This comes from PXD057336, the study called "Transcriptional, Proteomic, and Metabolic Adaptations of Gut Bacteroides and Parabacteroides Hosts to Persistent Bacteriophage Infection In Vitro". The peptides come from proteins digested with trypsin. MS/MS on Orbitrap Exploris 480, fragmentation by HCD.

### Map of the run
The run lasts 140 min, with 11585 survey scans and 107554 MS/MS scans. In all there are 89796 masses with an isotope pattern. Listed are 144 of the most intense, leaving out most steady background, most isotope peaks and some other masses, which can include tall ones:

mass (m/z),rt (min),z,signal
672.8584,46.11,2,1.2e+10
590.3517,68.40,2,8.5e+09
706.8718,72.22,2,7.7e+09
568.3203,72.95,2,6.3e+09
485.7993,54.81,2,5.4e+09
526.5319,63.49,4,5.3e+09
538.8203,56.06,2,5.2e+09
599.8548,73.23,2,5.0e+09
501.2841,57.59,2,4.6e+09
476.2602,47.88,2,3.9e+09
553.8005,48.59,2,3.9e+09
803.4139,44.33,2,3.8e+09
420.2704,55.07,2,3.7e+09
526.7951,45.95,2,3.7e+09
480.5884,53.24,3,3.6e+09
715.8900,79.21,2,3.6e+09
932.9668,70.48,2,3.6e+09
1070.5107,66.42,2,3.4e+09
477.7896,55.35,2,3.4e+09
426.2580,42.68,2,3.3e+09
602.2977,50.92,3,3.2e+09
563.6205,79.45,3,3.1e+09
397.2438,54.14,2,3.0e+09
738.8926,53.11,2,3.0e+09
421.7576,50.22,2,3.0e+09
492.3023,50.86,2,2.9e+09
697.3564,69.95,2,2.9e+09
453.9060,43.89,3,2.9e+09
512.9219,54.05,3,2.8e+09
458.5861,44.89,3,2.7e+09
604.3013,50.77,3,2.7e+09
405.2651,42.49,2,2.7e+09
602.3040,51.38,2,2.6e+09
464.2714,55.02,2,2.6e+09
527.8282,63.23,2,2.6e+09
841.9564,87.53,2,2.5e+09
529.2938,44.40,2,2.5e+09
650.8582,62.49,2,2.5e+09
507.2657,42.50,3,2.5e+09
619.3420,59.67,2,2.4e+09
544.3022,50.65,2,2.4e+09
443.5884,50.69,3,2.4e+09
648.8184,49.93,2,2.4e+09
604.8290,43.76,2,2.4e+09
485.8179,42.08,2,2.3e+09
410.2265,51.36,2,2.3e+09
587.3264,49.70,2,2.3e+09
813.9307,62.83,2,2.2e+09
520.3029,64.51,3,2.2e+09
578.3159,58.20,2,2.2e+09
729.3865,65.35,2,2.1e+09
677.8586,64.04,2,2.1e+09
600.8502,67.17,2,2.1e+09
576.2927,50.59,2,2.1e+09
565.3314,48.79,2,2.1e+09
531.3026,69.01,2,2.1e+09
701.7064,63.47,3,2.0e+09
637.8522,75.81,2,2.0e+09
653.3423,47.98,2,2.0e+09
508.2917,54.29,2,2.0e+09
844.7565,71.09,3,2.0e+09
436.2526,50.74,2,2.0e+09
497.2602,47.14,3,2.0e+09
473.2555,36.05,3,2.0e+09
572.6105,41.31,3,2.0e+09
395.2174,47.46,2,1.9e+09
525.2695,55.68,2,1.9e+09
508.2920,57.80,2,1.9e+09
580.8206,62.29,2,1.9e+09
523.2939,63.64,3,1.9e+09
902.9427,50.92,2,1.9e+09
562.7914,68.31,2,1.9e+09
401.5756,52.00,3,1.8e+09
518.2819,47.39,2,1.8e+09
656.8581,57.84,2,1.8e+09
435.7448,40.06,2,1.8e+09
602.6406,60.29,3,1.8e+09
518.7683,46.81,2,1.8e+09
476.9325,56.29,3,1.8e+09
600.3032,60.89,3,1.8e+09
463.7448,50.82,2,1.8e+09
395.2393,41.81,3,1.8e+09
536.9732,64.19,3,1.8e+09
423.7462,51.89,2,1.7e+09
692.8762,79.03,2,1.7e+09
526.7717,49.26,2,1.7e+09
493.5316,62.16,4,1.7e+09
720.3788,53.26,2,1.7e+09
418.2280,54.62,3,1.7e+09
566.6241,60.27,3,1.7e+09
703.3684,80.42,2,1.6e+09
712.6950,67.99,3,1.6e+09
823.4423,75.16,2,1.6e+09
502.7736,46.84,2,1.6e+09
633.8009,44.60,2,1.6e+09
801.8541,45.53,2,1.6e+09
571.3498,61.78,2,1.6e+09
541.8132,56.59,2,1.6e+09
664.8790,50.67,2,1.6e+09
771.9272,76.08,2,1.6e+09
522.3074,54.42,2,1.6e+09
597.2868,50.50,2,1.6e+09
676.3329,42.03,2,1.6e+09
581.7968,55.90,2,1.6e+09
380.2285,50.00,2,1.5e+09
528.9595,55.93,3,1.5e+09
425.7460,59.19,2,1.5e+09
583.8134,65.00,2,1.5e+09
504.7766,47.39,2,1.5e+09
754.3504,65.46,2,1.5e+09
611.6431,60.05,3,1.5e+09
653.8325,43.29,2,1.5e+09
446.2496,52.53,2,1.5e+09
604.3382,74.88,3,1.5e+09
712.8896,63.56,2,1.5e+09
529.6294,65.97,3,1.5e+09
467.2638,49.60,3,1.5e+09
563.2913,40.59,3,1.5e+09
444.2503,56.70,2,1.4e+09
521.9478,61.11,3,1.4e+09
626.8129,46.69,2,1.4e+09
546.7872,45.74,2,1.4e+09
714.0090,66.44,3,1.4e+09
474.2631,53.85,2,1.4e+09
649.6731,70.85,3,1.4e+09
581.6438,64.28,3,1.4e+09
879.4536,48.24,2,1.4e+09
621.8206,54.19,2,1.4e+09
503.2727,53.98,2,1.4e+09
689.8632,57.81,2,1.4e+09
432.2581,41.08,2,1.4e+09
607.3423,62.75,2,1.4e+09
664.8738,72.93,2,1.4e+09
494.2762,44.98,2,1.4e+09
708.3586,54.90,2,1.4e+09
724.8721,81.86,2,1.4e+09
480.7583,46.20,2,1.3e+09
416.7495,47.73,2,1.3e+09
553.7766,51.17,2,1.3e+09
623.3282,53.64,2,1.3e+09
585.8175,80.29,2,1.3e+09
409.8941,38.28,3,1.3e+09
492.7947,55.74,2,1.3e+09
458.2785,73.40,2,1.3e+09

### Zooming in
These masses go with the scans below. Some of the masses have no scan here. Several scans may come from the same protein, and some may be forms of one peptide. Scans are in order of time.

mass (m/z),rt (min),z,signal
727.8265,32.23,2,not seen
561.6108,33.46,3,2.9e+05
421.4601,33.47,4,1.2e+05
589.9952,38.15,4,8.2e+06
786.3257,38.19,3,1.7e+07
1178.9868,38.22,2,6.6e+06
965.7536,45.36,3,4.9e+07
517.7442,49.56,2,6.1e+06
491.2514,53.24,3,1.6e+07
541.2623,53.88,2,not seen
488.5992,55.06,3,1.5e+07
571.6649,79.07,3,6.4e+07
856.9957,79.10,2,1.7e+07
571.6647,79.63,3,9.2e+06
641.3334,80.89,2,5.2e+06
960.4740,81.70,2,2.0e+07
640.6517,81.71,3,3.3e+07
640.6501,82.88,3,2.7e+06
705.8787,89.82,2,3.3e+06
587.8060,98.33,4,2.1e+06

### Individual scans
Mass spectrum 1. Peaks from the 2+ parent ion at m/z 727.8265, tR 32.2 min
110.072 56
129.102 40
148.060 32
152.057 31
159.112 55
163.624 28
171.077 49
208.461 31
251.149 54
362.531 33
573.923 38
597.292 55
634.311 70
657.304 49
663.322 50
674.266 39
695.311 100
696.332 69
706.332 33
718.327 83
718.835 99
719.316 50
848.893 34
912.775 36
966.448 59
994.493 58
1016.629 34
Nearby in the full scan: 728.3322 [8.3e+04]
Interpreted peaks: none
Assignment: no reliable match

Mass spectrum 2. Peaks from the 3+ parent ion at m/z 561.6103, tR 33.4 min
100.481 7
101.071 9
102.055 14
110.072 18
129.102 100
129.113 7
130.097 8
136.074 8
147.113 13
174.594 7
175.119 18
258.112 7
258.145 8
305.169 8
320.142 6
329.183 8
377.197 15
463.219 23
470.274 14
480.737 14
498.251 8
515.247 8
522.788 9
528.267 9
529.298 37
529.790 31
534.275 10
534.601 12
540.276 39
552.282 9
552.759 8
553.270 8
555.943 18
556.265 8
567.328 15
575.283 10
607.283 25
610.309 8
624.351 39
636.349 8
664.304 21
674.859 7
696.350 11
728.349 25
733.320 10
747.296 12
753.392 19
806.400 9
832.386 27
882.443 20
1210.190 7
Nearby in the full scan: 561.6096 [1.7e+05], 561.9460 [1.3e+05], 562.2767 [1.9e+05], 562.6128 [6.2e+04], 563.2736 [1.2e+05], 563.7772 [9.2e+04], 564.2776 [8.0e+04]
Interpreted peaks: 175.119 (y1); 624.351 (y5); 753.392 (y6); 377.197 (y6++); 882.443 (y7); 515.247 (y8++); 607.283 (y10++); 664.304 (y11++); 728.349 (y12++); 806.400 (y14++); 470.274 (b5); 567.328 (b6); 575.283 (y10-CH4SO++); 696.350 (y12-CH4SO++); 636.349 (b7-H2O); 101.071 (a2); 540.276 (prec-CH4SO+++); 555.943 (prec-NH3+++); 102.055 (immonium E); 129.113 (immonium R); 136.074 (immonium Y)
Assignment: AGVKNPSM[+15.9949]EEGTYKR 0.99

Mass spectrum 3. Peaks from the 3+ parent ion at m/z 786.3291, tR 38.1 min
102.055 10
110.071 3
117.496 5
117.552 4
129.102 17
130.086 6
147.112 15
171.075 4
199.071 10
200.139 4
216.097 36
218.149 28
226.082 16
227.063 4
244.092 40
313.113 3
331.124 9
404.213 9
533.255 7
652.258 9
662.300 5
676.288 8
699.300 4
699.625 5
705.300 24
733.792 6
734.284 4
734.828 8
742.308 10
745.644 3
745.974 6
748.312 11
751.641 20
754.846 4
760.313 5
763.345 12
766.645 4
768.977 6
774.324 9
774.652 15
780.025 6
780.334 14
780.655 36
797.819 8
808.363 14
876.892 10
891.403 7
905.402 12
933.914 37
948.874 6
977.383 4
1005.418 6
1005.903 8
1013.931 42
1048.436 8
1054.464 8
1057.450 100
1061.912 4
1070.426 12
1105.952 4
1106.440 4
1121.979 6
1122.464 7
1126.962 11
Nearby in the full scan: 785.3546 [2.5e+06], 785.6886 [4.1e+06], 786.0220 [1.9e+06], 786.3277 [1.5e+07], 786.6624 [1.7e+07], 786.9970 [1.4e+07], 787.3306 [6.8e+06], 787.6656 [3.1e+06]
Interpreted peaks: 147.112 (y1); 218.149 (y2); 404.213 (y4); 533.255 (y5); 662.300 (y6); 763.345 (y7); 891.403 (y8); 1054.464 (y9); 734.828 (y12++); 808.363 (y13++); 876.892 (y14++); 905.402 (y15++); 933.914 (y16++); 1013.931 (y17++); 676.288 (y17+++); 1057.450 (y18++); 705.300 (y18+++); 748.312 (y19+++); 244.092 (b2); 331.124 (b3); 652.258 (b11++); 733.792 (b12++); 797.819 (b13++); 977.383 (b16++); 1005.903 (b17++); 1070.426 (b18++); 129.102 (y1-H2O); 130.086 (y1-NH3); 200.139 (y2-H2O); 1005.418 (y17-NH3++); 1048.436 (y18-H2O++); 226.082 (b2-H2O); 227.063 (b2-NH3); 313.113 (b3-H2O); 1061.912 (b18-NH3++); 216.097 (a2); 780.655 (prec-NH3+++); 102.055 (immonium E); 110.071 (immonium H)
Assignment: NESC[+57.0215]GGHFREEYQTEEGEAK 0.99

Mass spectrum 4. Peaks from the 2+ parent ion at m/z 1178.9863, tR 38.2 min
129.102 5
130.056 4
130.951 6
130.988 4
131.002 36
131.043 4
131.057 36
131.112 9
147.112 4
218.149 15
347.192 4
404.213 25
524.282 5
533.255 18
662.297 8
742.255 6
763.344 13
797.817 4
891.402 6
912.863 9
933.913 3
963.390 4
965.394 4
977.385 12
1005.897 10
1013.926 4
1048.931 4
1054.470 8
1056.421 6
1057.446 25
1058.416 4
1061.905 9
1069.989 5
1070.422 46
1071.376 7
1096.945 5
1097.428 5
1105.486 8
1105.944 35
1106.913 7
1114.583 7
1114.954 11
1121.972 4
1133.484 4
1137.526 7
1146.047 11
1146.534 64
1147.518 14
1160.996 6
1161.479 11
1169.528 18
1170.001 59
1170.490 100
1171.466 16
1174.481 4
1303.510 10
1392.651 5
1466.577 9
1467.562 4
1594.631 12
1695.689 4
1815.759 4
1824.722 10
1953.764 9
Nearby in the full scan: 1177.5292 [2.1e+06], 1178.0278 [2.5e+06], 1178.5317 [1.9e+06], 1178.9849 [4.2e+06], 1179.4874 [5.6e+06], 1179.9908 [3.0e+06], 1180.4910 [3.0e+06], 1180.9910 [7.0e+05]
The same neutral mass as scan 3, in a different charge state and at about the same time. Recurring here: scan 3's y5, y6, y7, y8, y9, y16++, y17++ and y18++.
Interpreted peaks: 147.112 (y1); 218.149 (y2); 347.192 (y3); 404.213 (y4); 533.255 (y5); 662.297 (y6); 763.344 (y7); 891.402 (y8); 1054.470 (y9); 933.913 (y16++); 1013.926 (y17++); 1057.446 (y18++); 1121.972 (y19++); 742.255 (b7); 1303.510 (b11); 1466.577 (b12); 1594.631 (b13); 797.817 (b13++); 1695.689 (b14); 1824.722 (b15); 912.863 (b15++); 1953.764 (b16); 977.385 (b16++); 1005.897 (b17++); 1070.422 (b18++); 1105.944 (b19++); 129.102 (y1-H2O); 1048.931 (y18-NH3++); 1061.905 (b18-NH3++); 1097.428 (b19-NH3++)
Assignment: NESC[+57.0215]GGHFREEYQTEEGEAK 0.99

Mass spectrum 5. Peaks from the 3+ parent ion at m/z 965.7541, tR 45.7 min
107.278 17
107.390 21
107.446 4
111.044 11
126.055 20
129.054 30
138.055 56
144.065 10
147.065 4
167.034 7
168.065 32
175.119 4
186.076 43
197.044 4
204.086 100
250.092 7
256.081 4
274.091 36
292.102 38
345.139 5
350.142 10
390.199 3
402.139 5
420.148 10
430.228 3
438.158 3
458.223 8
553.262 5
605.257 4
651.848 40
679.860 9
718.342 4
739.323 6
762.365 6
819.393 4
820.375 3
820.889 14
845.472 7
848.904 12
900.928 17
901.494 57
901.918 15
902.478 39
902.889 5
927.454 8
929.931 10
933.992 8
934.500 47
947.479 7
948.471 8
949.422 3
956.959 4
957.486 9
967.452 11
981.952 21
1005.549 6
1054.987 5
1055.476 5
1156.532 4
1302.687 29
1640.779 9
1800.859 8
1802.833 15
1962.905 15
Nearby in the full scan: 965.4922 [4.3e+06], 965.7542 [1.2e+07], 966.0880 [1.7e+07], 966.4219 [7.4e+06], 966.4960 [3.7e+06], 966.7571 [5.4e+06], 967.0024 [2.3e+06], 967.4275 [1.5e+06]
Interpreted peaks: none
Assignment: no reliable match

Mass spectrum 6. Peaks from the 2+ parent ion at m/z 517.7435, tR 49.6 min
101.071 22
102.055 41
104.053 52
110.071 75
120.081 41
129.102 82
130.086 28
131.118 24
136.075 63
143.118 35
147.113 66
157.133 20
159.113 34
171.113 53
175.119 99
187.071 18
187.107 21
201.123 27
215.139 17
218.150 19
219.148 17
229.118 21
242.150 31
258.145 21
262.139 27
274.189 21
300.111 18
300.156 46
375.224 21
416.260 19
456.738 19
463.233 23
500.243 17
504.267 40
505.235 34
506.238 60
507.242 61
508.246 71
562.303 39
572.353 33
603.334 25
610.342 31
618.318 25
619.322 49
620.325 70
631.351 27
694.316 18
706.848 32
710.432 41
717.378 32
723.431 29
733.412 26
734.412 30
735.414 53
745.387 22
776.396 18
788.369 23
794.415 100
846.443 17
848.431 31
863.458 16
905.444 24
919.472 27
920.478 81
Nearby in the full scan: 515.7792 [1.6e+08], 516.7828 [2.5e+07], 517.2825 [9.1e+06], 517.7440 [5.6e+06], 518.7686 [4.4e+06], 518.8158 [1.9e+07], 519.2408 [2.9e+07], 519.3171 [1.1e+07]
Interpreted peaks: 147.113 (y1); 262.139 (y2); 375.224 (y3); 504.267 (y4); 603.334 (y5); 717.378 (y6); 905.444 (y8); 187.071 (b2); 129.102 (y1-H2O); 130.086 (y1-NH3); 102.055 (a1); 104.053 (immonium M)
Assignment: EGMNVELDK 0.99

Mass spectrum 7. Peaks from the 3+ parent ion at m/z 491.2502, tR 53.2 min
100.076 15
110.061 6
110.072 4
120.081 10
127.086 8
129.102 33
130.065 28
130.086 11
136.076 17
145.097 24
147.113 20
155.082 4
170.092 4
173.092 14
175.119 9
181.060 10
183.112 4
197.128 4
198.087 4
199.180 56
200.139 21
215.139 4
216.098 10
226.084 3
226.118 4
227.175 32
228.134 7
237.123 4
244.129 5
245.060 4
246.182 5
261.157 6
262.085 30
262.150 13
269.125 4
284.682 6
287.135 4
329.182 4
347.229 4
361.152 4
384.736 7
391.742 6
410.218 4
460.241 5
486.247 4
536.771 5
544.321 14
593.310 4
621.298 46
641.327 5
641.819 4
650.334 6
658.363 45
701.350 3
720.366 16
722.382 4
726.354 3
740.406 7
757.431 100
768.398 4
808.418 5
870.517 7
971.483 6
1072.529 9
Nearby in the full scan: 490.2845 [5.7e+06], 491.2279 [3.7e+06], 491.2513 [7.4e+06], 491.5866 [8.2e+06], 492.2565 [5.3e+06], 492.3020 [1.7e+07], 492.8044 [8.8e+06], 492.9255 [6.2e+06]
Interpreted peaks: none
Assignment: unidentified

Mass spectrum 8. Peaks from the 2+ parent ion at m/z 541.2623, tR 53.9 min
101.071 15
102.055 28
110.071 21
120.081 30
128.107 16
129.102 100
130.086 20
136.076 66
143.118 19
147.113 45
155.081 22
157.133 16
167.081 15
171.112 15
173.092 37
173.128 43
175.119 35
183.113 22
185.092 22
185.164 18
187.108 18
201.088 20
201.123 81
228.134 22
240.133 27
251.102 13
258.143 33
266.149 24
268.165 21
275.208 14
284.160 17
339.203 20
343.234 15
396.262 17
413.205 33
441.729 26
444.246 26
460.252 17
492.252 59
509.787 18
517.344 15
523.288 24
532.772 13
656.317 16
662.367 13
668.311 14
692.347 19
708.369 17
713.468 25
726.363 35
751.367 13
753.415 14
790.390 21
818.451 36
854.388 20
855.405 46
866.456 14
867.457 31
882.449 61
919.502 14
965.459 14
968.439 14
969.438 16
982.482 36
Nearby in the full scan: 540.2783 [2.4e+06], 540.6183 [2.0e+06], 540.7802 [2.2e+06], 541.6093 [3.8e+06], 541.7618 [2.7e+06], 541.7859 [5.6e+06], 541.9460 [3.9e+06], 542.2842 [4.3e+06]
Interpreted peaks: 147.113 (y1); 668.311 (y5); 854.388 (y6); 968.439 (y7); 228.134 (b2); 129.102 (y1-H2O); 130.086 (y1-NH3); 790.390 (y6-CH4SO); 969.438 (y7 13C)
Assignment: INWM[+15.9949]M[+15.9949]NIK 0.90

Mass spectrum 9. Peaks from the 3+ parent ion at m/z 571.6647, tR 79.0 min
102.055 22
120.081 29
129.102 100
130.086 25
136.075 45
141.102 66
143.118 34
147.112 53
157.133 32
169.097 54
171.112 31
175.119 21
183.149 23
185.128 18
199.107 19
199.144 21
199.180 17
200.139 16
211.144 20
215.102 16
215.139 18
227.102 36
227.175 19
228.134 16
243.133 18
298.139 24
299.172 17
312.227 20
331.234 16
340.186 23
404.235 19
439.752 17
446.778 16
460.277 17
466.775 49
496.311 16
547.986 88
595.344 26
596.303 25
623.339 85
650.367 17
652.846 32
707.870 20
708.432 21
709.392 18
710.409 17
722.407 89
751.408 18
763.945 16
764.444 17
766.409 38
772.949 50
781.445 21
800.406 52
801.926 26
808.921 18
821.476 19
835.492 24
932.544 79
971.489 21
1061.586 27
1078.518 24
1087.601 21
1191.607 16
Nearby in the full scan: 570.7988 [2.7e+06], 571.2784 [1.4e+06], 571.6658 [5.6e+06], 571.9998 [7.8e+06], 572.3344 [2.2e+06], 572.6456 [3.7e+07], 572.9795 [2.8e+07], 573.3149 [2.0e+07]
Interpreted peaks: 147.112 (y1); 331.234 (y3); 460.277 (y4); 623.339 (y5); 722.407 (y6); 835.492 (y7); 932.544 (y8); 466.775 (y8++); 1061.586 (y9); 595.344 (y10++); 708.432 (y12++); 772.949 (y13++); 821.476 (y14++); 547.986 (y14+++); 169.097 (b2); 298.139 (b3); 781.445 (b7); 439.752 (b8++); 129.102 (y1-H2O); 130.086 (y1-NH3); 763.945 (y13-H2O++); 141.102 (a2); 157.133 (int(AI-CO)); 183.149 (int(PL-CO)); 185.128 (int(AI)); 199.107 (int(PE-CO)); 199.180 (int(LL-CO)); 211.144 (int(PL)); 215.139 (int(EL-CO)); 227.102 (int(PE)); 227.175 (int(LL)); 243.133 (int(EL)); 340.186 (int(PEL)); 710.409 (int(PELLKE)); 102.055 (immonium E); 136.075 (immonium Y); 764.444 (y13-H2O++ 13C)
Assignment: APELLKEPLVYEAIK 0.99

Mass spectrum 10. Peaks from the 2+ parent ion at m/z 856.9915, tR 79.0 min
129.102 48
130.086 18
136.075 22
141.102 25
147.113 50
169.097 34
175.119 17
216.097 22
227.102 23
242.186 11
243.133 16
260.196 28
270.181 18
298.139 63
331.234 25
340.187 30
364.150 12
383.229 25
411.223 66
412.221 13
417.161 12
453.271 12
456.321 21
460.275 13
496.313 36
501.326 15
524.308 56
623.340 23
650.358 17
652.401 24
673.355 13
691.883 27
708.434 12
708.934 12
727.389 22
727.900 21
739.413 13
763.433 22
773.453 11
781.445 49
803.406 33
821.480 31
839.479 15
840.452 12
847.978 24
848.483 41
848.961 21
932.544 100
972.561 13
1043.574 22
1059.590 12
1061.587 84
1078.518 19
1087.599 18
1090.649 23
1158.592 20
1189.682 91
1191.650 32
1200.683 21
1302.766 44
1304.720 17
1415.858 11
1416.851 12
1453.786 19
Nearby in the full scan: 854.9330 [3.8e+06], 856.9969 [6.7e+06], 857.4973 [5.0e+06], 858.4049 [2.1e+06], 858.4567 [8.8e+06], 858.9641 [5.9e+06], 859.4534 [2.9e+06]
Same neutral mass as scan 9, in a different charge state and at about the same time. Shared peaks include scan 9's y1, y3, y4, y5, y8, y9, y12++ and y14++.
Interpreted peaks: 147.113 (y1); 260.196 (y2); 331.234 (y3); 460.275 (y4); 623.340 (y5); 932.544 (y8); 1061.587 (y9); 1189.682 (y10); 1302.766 (y11); 1415.858 (y12); 708.434 (y12++); 821.480 (y14++); 169.097 (b2); 298.139 (b3); 411.223 (b4); 524.308 (b5); 652.401 (b6); 781.445 (b7); 1090.649 (b10); 691.883 (b12++); 1453.786 (b13); 129.102 (y1-H2O); 130.086 (y1-NH3); 242.186 (y2-H2O); 1043.574 (y9-H2O); 763.433 (b7-H2O); 141.102 (a2); 383.229 (a4); 496.313 (a5); 848.483 (prec-NH3++); 227.102 (int(PE)); 243.133 (int(EL)); 340.187 (int(PEL)); 364.150 (int(YEA)); 453.271 (int(PELL)); 673.355 (int(PLVYEA)); 136.075 (immonium Y); 708.934 (y12++ 13C); 1416.851 (y12 13C)
Assignment: APELLKEPLVYEAIK 0.99

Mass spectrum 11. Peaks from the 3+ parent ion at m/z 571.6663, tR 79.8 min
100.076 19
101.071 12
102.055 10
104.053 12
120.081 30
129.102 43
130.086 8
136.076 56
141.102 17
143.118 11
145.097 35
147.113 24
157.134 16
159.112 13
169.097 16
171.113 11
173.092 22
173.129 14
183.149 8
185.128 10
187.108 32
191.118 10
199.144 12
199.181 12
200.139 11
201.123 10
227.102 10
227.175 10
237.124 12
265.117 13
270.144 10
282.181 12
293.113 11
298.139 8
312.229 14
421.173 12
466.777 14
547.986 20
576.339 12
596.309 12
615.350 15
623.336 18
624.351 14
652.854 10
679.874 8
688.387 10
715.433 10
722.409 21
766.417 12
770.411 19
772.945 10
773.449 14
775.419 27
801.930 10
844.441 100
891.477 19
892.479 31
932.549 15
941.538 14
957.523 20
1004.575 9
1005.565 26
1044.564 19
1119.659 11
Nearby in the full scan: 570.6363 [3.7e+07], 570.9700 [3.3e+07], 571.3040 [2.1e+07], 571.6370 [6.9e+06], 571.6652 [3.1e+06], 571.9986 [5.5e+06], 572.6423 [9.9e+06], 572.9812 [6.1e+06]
The same precursor as scan 9. Recurring here: scan 9's b3, y1, y5, y6, y8, y8++, y13++ and y14+++.
Interpreted peaks: 147.113 (y1); 623.336 (y5); 722.409 (y6); 932.549 (y8); 466.777 (y8++); 772.945 (y13++); 547.986 (y14+++); 169.097 (b2); 298.139 (b3); 129.102 (y1-H2O); 130.086 (y1-NH3); 1044.564 (y9-NH3); 141.102 (a2); 270.144 (a3); 102.055 (immonium E); 136.076 (immonium Y); 773.449 (y13++ 13C)
Assignment: APELLKEPLVYEAIK 0.90

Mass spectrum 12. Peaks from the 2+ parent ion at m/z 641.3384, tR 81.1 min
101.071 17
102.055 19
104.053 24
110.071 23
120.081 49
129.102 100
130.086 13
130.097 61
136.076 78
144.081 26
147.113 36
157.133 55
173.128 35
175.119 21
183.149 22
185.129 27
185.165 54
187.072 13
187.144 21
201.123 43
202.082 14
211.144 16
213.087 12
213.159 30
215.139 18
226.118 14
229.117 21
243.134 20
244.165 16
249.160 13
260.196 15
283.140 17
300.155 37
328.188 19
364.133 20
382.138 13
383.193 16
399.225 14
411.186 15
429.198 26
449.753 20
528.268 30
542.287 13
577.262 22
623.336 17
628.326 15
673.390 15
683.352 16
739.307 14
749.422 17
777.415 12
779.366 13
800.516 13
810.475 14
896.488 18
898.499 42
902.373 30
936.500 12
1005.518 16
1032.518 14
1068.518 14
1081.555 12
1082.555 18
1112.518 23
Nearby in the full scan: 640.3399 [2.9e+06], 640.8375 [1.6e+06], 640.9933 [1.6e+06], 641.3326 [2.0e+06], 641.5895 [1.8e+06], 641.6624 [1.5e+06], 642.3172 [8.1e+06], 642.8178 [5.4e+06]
Interpreted peaks: 147.113 (y1); 260.196 (y2); 896.488 (y8); 1082.555 (y10); 129.102 (y1-H2O); 130.086 (y1-NH3); 136.076 (immonium Y)
Assignment: KAADGDTYTVIK 0.55

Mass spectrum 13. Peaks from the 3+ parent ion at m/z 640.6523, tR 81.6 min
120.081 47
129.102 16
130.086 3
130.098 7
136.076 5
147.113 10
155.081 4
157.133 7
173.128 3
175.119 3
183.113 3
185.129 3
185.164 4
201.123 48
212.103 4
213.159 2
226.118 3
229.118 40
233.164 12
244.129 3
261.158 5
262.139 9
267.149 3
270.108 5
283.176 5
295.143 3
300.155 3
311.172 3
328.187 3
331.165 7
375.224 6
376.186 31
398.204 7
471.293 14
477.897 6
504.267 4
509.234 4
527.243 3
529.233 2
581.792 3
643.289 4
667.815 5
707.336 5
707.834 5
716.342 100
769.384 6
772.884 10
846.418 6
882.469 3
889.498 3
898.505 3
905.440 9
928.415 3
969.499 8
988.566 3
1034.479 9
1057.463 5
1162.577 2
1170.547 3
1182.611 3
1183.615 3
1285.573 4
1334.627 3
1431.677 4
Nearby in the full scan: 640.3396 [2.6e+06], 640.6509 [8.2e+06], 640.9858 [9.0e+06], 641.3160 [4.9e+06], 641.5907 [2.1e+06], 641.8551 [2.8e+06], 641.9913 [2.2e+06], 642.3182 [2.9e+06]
Compared with scan 6, the neutral mass is about 885.46 Da heavier. The peaks in common include scan 6's y1, y2, y3, y4 and y8.
Interpreted peaks: 147.113 (y1); 262.139 (y2); 375.224 (y3); 504.267 (y4); 905.440 (y8); 1034.479 (y9); 1162.577 (y10); 581.792 (y10++); 1334.627 (y12); 667.815 (y12++); 1431.677 (y13); 716.342 (y13++); 772.884 (y14++); 846.418 (y15++); 229.118 (b2); 376.186 (b3); 129.102 (y1-H2O); 130.086 (y1-NH3); 244.129 (y2-H2O); 509.234 (y9-NH3++); 707.336 (y13-H2O++); 707.834 (y13-NH3++); 201.123 (a2); 155.081 (int(PG)); 233.164 (int(LF-CO)); 261.158 (int(LF)); 270.108 (int(PGD)); 398.204 (int(PGDK)); 471.293 (int(LFIP)); 527.243 (int(PGDKE)); 120.081 (immonium F)
Assignment: DLFIPGDKEGMNVELDK 0.99

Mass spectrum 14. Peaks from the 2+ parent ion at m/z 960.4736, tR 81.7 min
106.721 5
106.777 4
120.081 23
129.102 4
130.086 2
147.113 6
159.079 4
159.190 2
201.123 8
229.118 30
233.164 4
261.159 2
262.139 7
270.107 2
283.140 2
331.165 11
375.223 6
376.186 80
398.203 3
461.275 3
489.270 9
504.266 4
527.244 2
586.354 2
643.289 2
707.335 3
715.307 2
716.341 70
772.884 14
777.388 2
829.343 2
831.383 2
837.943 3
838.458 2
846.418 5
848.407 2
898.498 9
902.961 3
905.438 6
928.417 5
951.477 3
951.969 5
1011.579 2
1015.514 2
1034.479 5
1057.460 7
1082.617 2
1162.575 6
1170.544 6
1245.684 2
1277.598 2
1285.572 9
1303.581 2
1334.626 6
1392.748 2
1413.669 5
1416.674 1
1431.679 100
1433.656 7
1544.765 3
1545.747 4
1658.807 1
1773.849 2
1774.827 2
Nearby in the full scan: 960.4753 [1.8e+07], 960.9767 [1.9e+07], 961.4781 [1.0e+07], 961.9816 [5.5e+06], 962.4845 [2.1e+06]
The same neutral mass as scan 13, at another charge and at about the same time. Recurring here: that scan's y8, y9, y10, y12, y13, y13++, y14++ and y15++.
Interpreted peaks: 147.113 (y1); 262.139 (y2); 375.223 (y3); 504.266 (y4); 905.438 (y8); 1034.479 (y9); 1162.575 (y10); 1277.598 (y11); 1334.626 (y12); 1431.679 (y13); 716.341 (y13++); 1544.765 (y14); 772.884 (y14++); 846.418 (y15++); 902.961 (y16++); 229.118 (b2); 376.186 (b3); 489.270 (b4); 1015.514 (b9); 1416.674 (b13); 1658.807 (b15); 129.102 (y1-H2O); 130.086 (y1-NH3); 831.383 (y7-NH3); 1413.669 (y13-H2O); 707.335 (y13-H2O++); 201.123 (a2); 461.275 (a4); 951.477 (prec-H2O++); 233.164 (int(LF-CO)); 261.159 (int(LF)); 270.107 (int(PGD)); 398.203 (int(PGDK)); 527.244 (int(PGDKE)); 120.081 (immonium F)
Assignment: DLFIPGDKEGMNVELDK 0.99
Likely co-fragmented peptide: MNPGQFYALPQSPQTLK, charge 2, m/z 960.48; its peaks: 586.354 (y5); 898.498 (y8); 1011.579 (y9); 1082.617 (y10); 1245.684 (y11); 1392.748 (y12); 1773.849 (b16)

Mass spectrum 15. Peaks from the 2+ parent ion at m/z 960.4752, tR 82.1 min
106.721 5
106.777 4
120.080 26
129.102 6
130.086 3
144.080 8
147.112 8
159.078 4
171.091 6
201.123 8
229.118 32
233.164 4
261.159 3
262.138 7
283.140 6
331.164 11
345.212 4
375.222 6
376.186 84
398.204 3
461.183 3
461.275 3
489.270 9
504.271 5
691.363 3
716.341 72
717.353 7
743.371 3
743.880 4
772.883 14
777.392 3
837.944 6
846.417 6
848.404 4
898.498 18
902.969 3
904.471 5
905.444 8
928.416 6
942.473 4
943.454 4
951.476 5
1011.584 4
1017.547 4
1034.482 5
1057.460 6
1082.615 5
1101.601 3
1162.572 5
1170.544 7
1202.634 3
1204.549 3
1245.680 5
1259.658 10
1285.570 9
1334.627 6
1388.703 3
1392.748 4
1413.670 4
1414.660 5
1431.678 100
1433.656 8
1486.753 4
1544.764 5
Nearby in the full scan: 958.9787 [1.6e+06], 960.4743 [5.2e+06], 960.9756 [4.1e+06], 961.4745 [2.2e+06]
Same neutral mass as scan 13, at another charge. The peaks in common include scan 13's y8, y9, y10, y12, y13, y13++, y14++ and y15++.
Interpreted peaks: 147.112 (y1); 262.138 (y2); 375.222 (y3); 504.271 (y4); 905.444 (y8); 1034.482 (y9); 1162.572 (y10); 1334.627 (y12); 1431.678 (y13); 716.341 (y13++); 1544.764 (y14); 772.883 (y14++); 846.417 (y15++); 902.969 (y16++); 229.118 (b2); 376.186 (b3); 489.270 (b4); 129.102 (y1-H2O); 130.086 (y1-NH3); 1413.670 (y13-H2O); 1414.660 (y13-NH3); 201.123 (a2); 461.275 (a4); 951.476 (prec-H2O++); 233.164 (int(LF-CO)); 261.159 (int(LF)); 398.204 (int(PGDK)); 120.080 (immonium F)
Assignment: DLFIPGDKEGMNVELDK 0.99

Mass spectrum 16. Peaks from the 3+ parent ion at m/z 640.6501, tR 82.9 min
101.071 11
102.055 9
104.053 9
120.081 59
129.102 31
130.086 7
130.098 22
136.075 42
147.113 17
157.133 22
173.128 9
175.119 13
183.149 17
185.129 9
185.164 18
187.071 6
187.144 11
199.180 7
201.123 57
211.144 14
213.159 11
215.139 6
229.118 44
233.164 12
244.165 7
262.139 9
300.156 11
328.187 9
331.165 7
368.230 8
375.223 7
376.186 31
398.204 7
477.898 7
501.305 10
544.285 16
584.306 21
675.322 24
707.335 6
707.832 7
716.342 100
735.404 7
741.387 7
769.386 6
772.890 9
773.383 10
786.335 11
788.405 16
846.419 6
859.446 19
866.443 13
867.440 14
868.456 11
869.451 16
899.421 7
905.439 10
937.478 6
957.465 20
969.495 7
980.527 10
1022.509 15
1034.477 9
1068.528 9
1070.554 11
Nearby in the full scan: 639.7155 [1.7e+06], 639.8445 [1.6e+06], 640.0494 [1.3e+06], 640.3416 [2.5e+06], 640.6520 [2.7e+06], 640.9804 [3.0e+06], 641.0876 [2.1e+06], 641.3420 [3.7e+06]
The same neutral mass as scan 14, at another charge. Recurring here: scan 14's y1, y2, y3, y8, y9, y13++, y14++ and y15++.
Interpreted peaks: 147.113 (y1); 262.139 (y2); 375.223 (y3); 905.439 (y8); 1034.477 (y9); 716.342 (y13++); 772.890 (y14++); 846.419 (y15++); 229.118 (b2); 376.186 (b3); 129.102 (y1-H2O); 130.086 (y1-NH3); 707.335 (y13-H2O++); 707.832 (y13-NH3++); 868.456 (b8-H2O); 201.123 (a2); 183.149 (int(IP-CO)); 187.071 (int(EG)); 211.144 (int(IP)); 398.204 (int(PGDK)); 102.055 (immonium E); 104.053 (immonium M); 120.081 (immonium F)
Assignment: DLFIPGDKEGMNVELDK 0.99

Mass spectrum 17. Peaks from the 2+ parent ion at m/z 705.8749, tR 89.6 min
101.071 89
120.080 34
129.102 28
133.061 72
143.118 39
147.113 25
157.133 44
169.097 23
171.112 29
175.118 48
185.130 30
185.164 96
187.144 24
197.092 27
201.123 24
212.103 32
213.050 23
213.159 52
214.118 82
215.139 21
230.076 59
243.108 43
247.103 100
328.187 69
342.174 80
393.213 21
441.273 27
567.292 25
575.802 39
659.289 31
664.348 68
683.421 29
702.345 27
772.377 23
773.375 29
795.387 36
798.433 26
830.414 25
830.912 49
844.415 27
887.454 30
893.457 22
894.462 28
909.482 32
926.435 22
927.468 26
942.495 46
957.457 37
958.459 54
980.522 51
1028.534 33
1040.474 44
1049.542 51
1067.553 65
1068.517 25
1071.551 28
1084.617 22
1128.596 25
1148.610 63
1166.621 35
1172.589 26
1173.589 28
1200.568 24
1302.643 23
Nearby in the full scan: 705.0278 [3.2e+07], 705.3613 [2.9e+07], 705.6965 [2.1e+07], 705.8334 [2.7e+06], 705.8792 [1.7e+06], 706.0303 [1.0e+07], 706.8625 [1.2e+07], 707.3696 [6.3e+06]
Interpreted peaks: none
Assignment: no peptide assigned
Part of the spectrum fits: VLDLIAHM[+15.9949]ASVNN, charge 2, m/z 706.86; its peaks: 133.061 (y1); 213.159 (b2); 247.103 (y2); 328.187 (b3); 441.273 (b4); 909.482 (b8); 980.522 (b9); 1067.553 (b10); 1166.621 (b11); 1200.568 (y11)

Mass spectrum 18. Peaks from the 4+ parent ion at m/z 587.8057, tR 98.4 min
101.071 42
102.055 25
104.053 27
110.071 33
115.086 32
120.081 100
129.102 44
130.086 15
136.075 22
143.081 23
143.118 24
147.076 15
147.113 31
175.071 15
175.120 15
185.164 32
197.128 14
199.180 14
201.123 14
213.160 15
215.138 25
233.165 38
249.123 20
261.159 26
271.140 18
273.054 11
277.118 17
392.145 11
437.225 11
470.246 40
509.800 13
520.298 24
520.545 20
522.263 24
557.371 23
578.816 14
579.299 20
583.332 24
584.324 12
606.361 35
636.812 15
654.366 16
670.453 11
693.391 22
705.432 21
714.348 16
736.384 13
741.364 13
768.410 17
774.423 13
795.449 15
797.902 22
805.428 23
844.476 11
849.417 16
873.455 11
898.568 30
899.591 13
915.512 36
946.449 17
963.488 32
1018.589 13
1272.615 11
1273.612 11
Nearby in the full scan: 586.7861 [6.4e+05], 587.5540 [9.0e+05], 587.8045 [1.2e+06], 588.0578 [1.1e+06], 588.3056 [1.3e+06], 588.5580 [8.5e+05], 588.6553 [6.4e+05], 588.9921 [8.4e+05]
Interpreted peaks: none
Assignment: unknown

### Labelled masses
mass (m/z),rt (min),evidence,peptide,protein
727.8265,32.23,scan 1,unknown,-
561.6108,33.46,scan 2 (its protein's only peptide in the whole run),AGVKNPSM[+15.9949]EEGTYKR,beta-galactosidase (A0A415N7X9) (rests on one peptide)
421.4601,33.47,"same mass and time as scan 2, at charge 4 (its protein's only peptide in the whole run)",AGVKNPSM[+15.9949]EEGTYKR,beta-galactosidase (A0A415N7X9) (rests on one peptide)
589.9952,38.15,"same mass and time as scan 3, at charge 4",NESC[+57.0215]GGHFREEYQTEEGEAK,succinate dehydrogenase (A0A3E4L2U7)
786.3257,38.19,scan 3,NESC[+57.0215]GGHFREEYQTEEGEAK,succinate dehydrogenase (A0A3E4L2U7)
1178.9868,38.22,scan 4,NESC[+57.0215]GGHFREEYQTEEGEAK,succinate dehydrogenase (A0A3E4L2U7)
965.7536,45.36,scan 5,unknown,-
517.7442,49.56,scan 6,EGMNVELDK,succinate dehydrogenase (A0A3E4L2U7)
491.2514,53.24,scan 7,unknown,-
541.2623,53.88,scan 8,INWM[+15.9949]M[+15.9949]NIK,succinate dehydrogenase (A0A3E4L2U7)
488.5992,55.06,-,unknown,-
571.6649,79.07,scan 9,APELLKEPLVYEAIK,succinate dehydrogenase (A0A3E4L2U7)
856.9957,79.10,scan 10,APELLKEPLVYEAIK,succinate dehydrogenase (A0A3E4L2U7)
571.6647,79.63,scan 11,APELLKEPLVYEAIK,succinate dehydrogenase (A0A3E4L2U7)
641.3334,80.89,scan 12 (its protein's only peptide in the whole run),KAADGDTYTVIK (uncertain),"DUF3868 domain-containing protein (A0A415MRB5), if the peptide is right (rests on one peptide)"
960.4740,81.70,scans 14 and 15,DLFIPGDKEGMNVELDK,succinate dehydrogenase (A0A3E4L2U7)
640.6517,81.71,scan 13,DLFIPGDKEGMNVELDK,succinate dehydrogenase (A0A3E4L2U7)
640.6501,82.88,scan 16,DLFIPGDKEGMNVELDK,succinate dehydrogenase (A0A3E4L2U7)
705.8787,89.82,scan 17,unknown,-
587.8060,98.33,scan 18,unknown,-

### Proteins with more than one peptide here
- Scans 3, 4, 6, 8, 9, 10, 11, 13, 14, 15 and 16: 5 peptides of succinate dehydrogenase (DW712_13515, A0A3E4L2U7, Bacteroides intestinalis). These scans cover residues 506-513, 559-575, 597-616 and 637-651 of its 659 residues.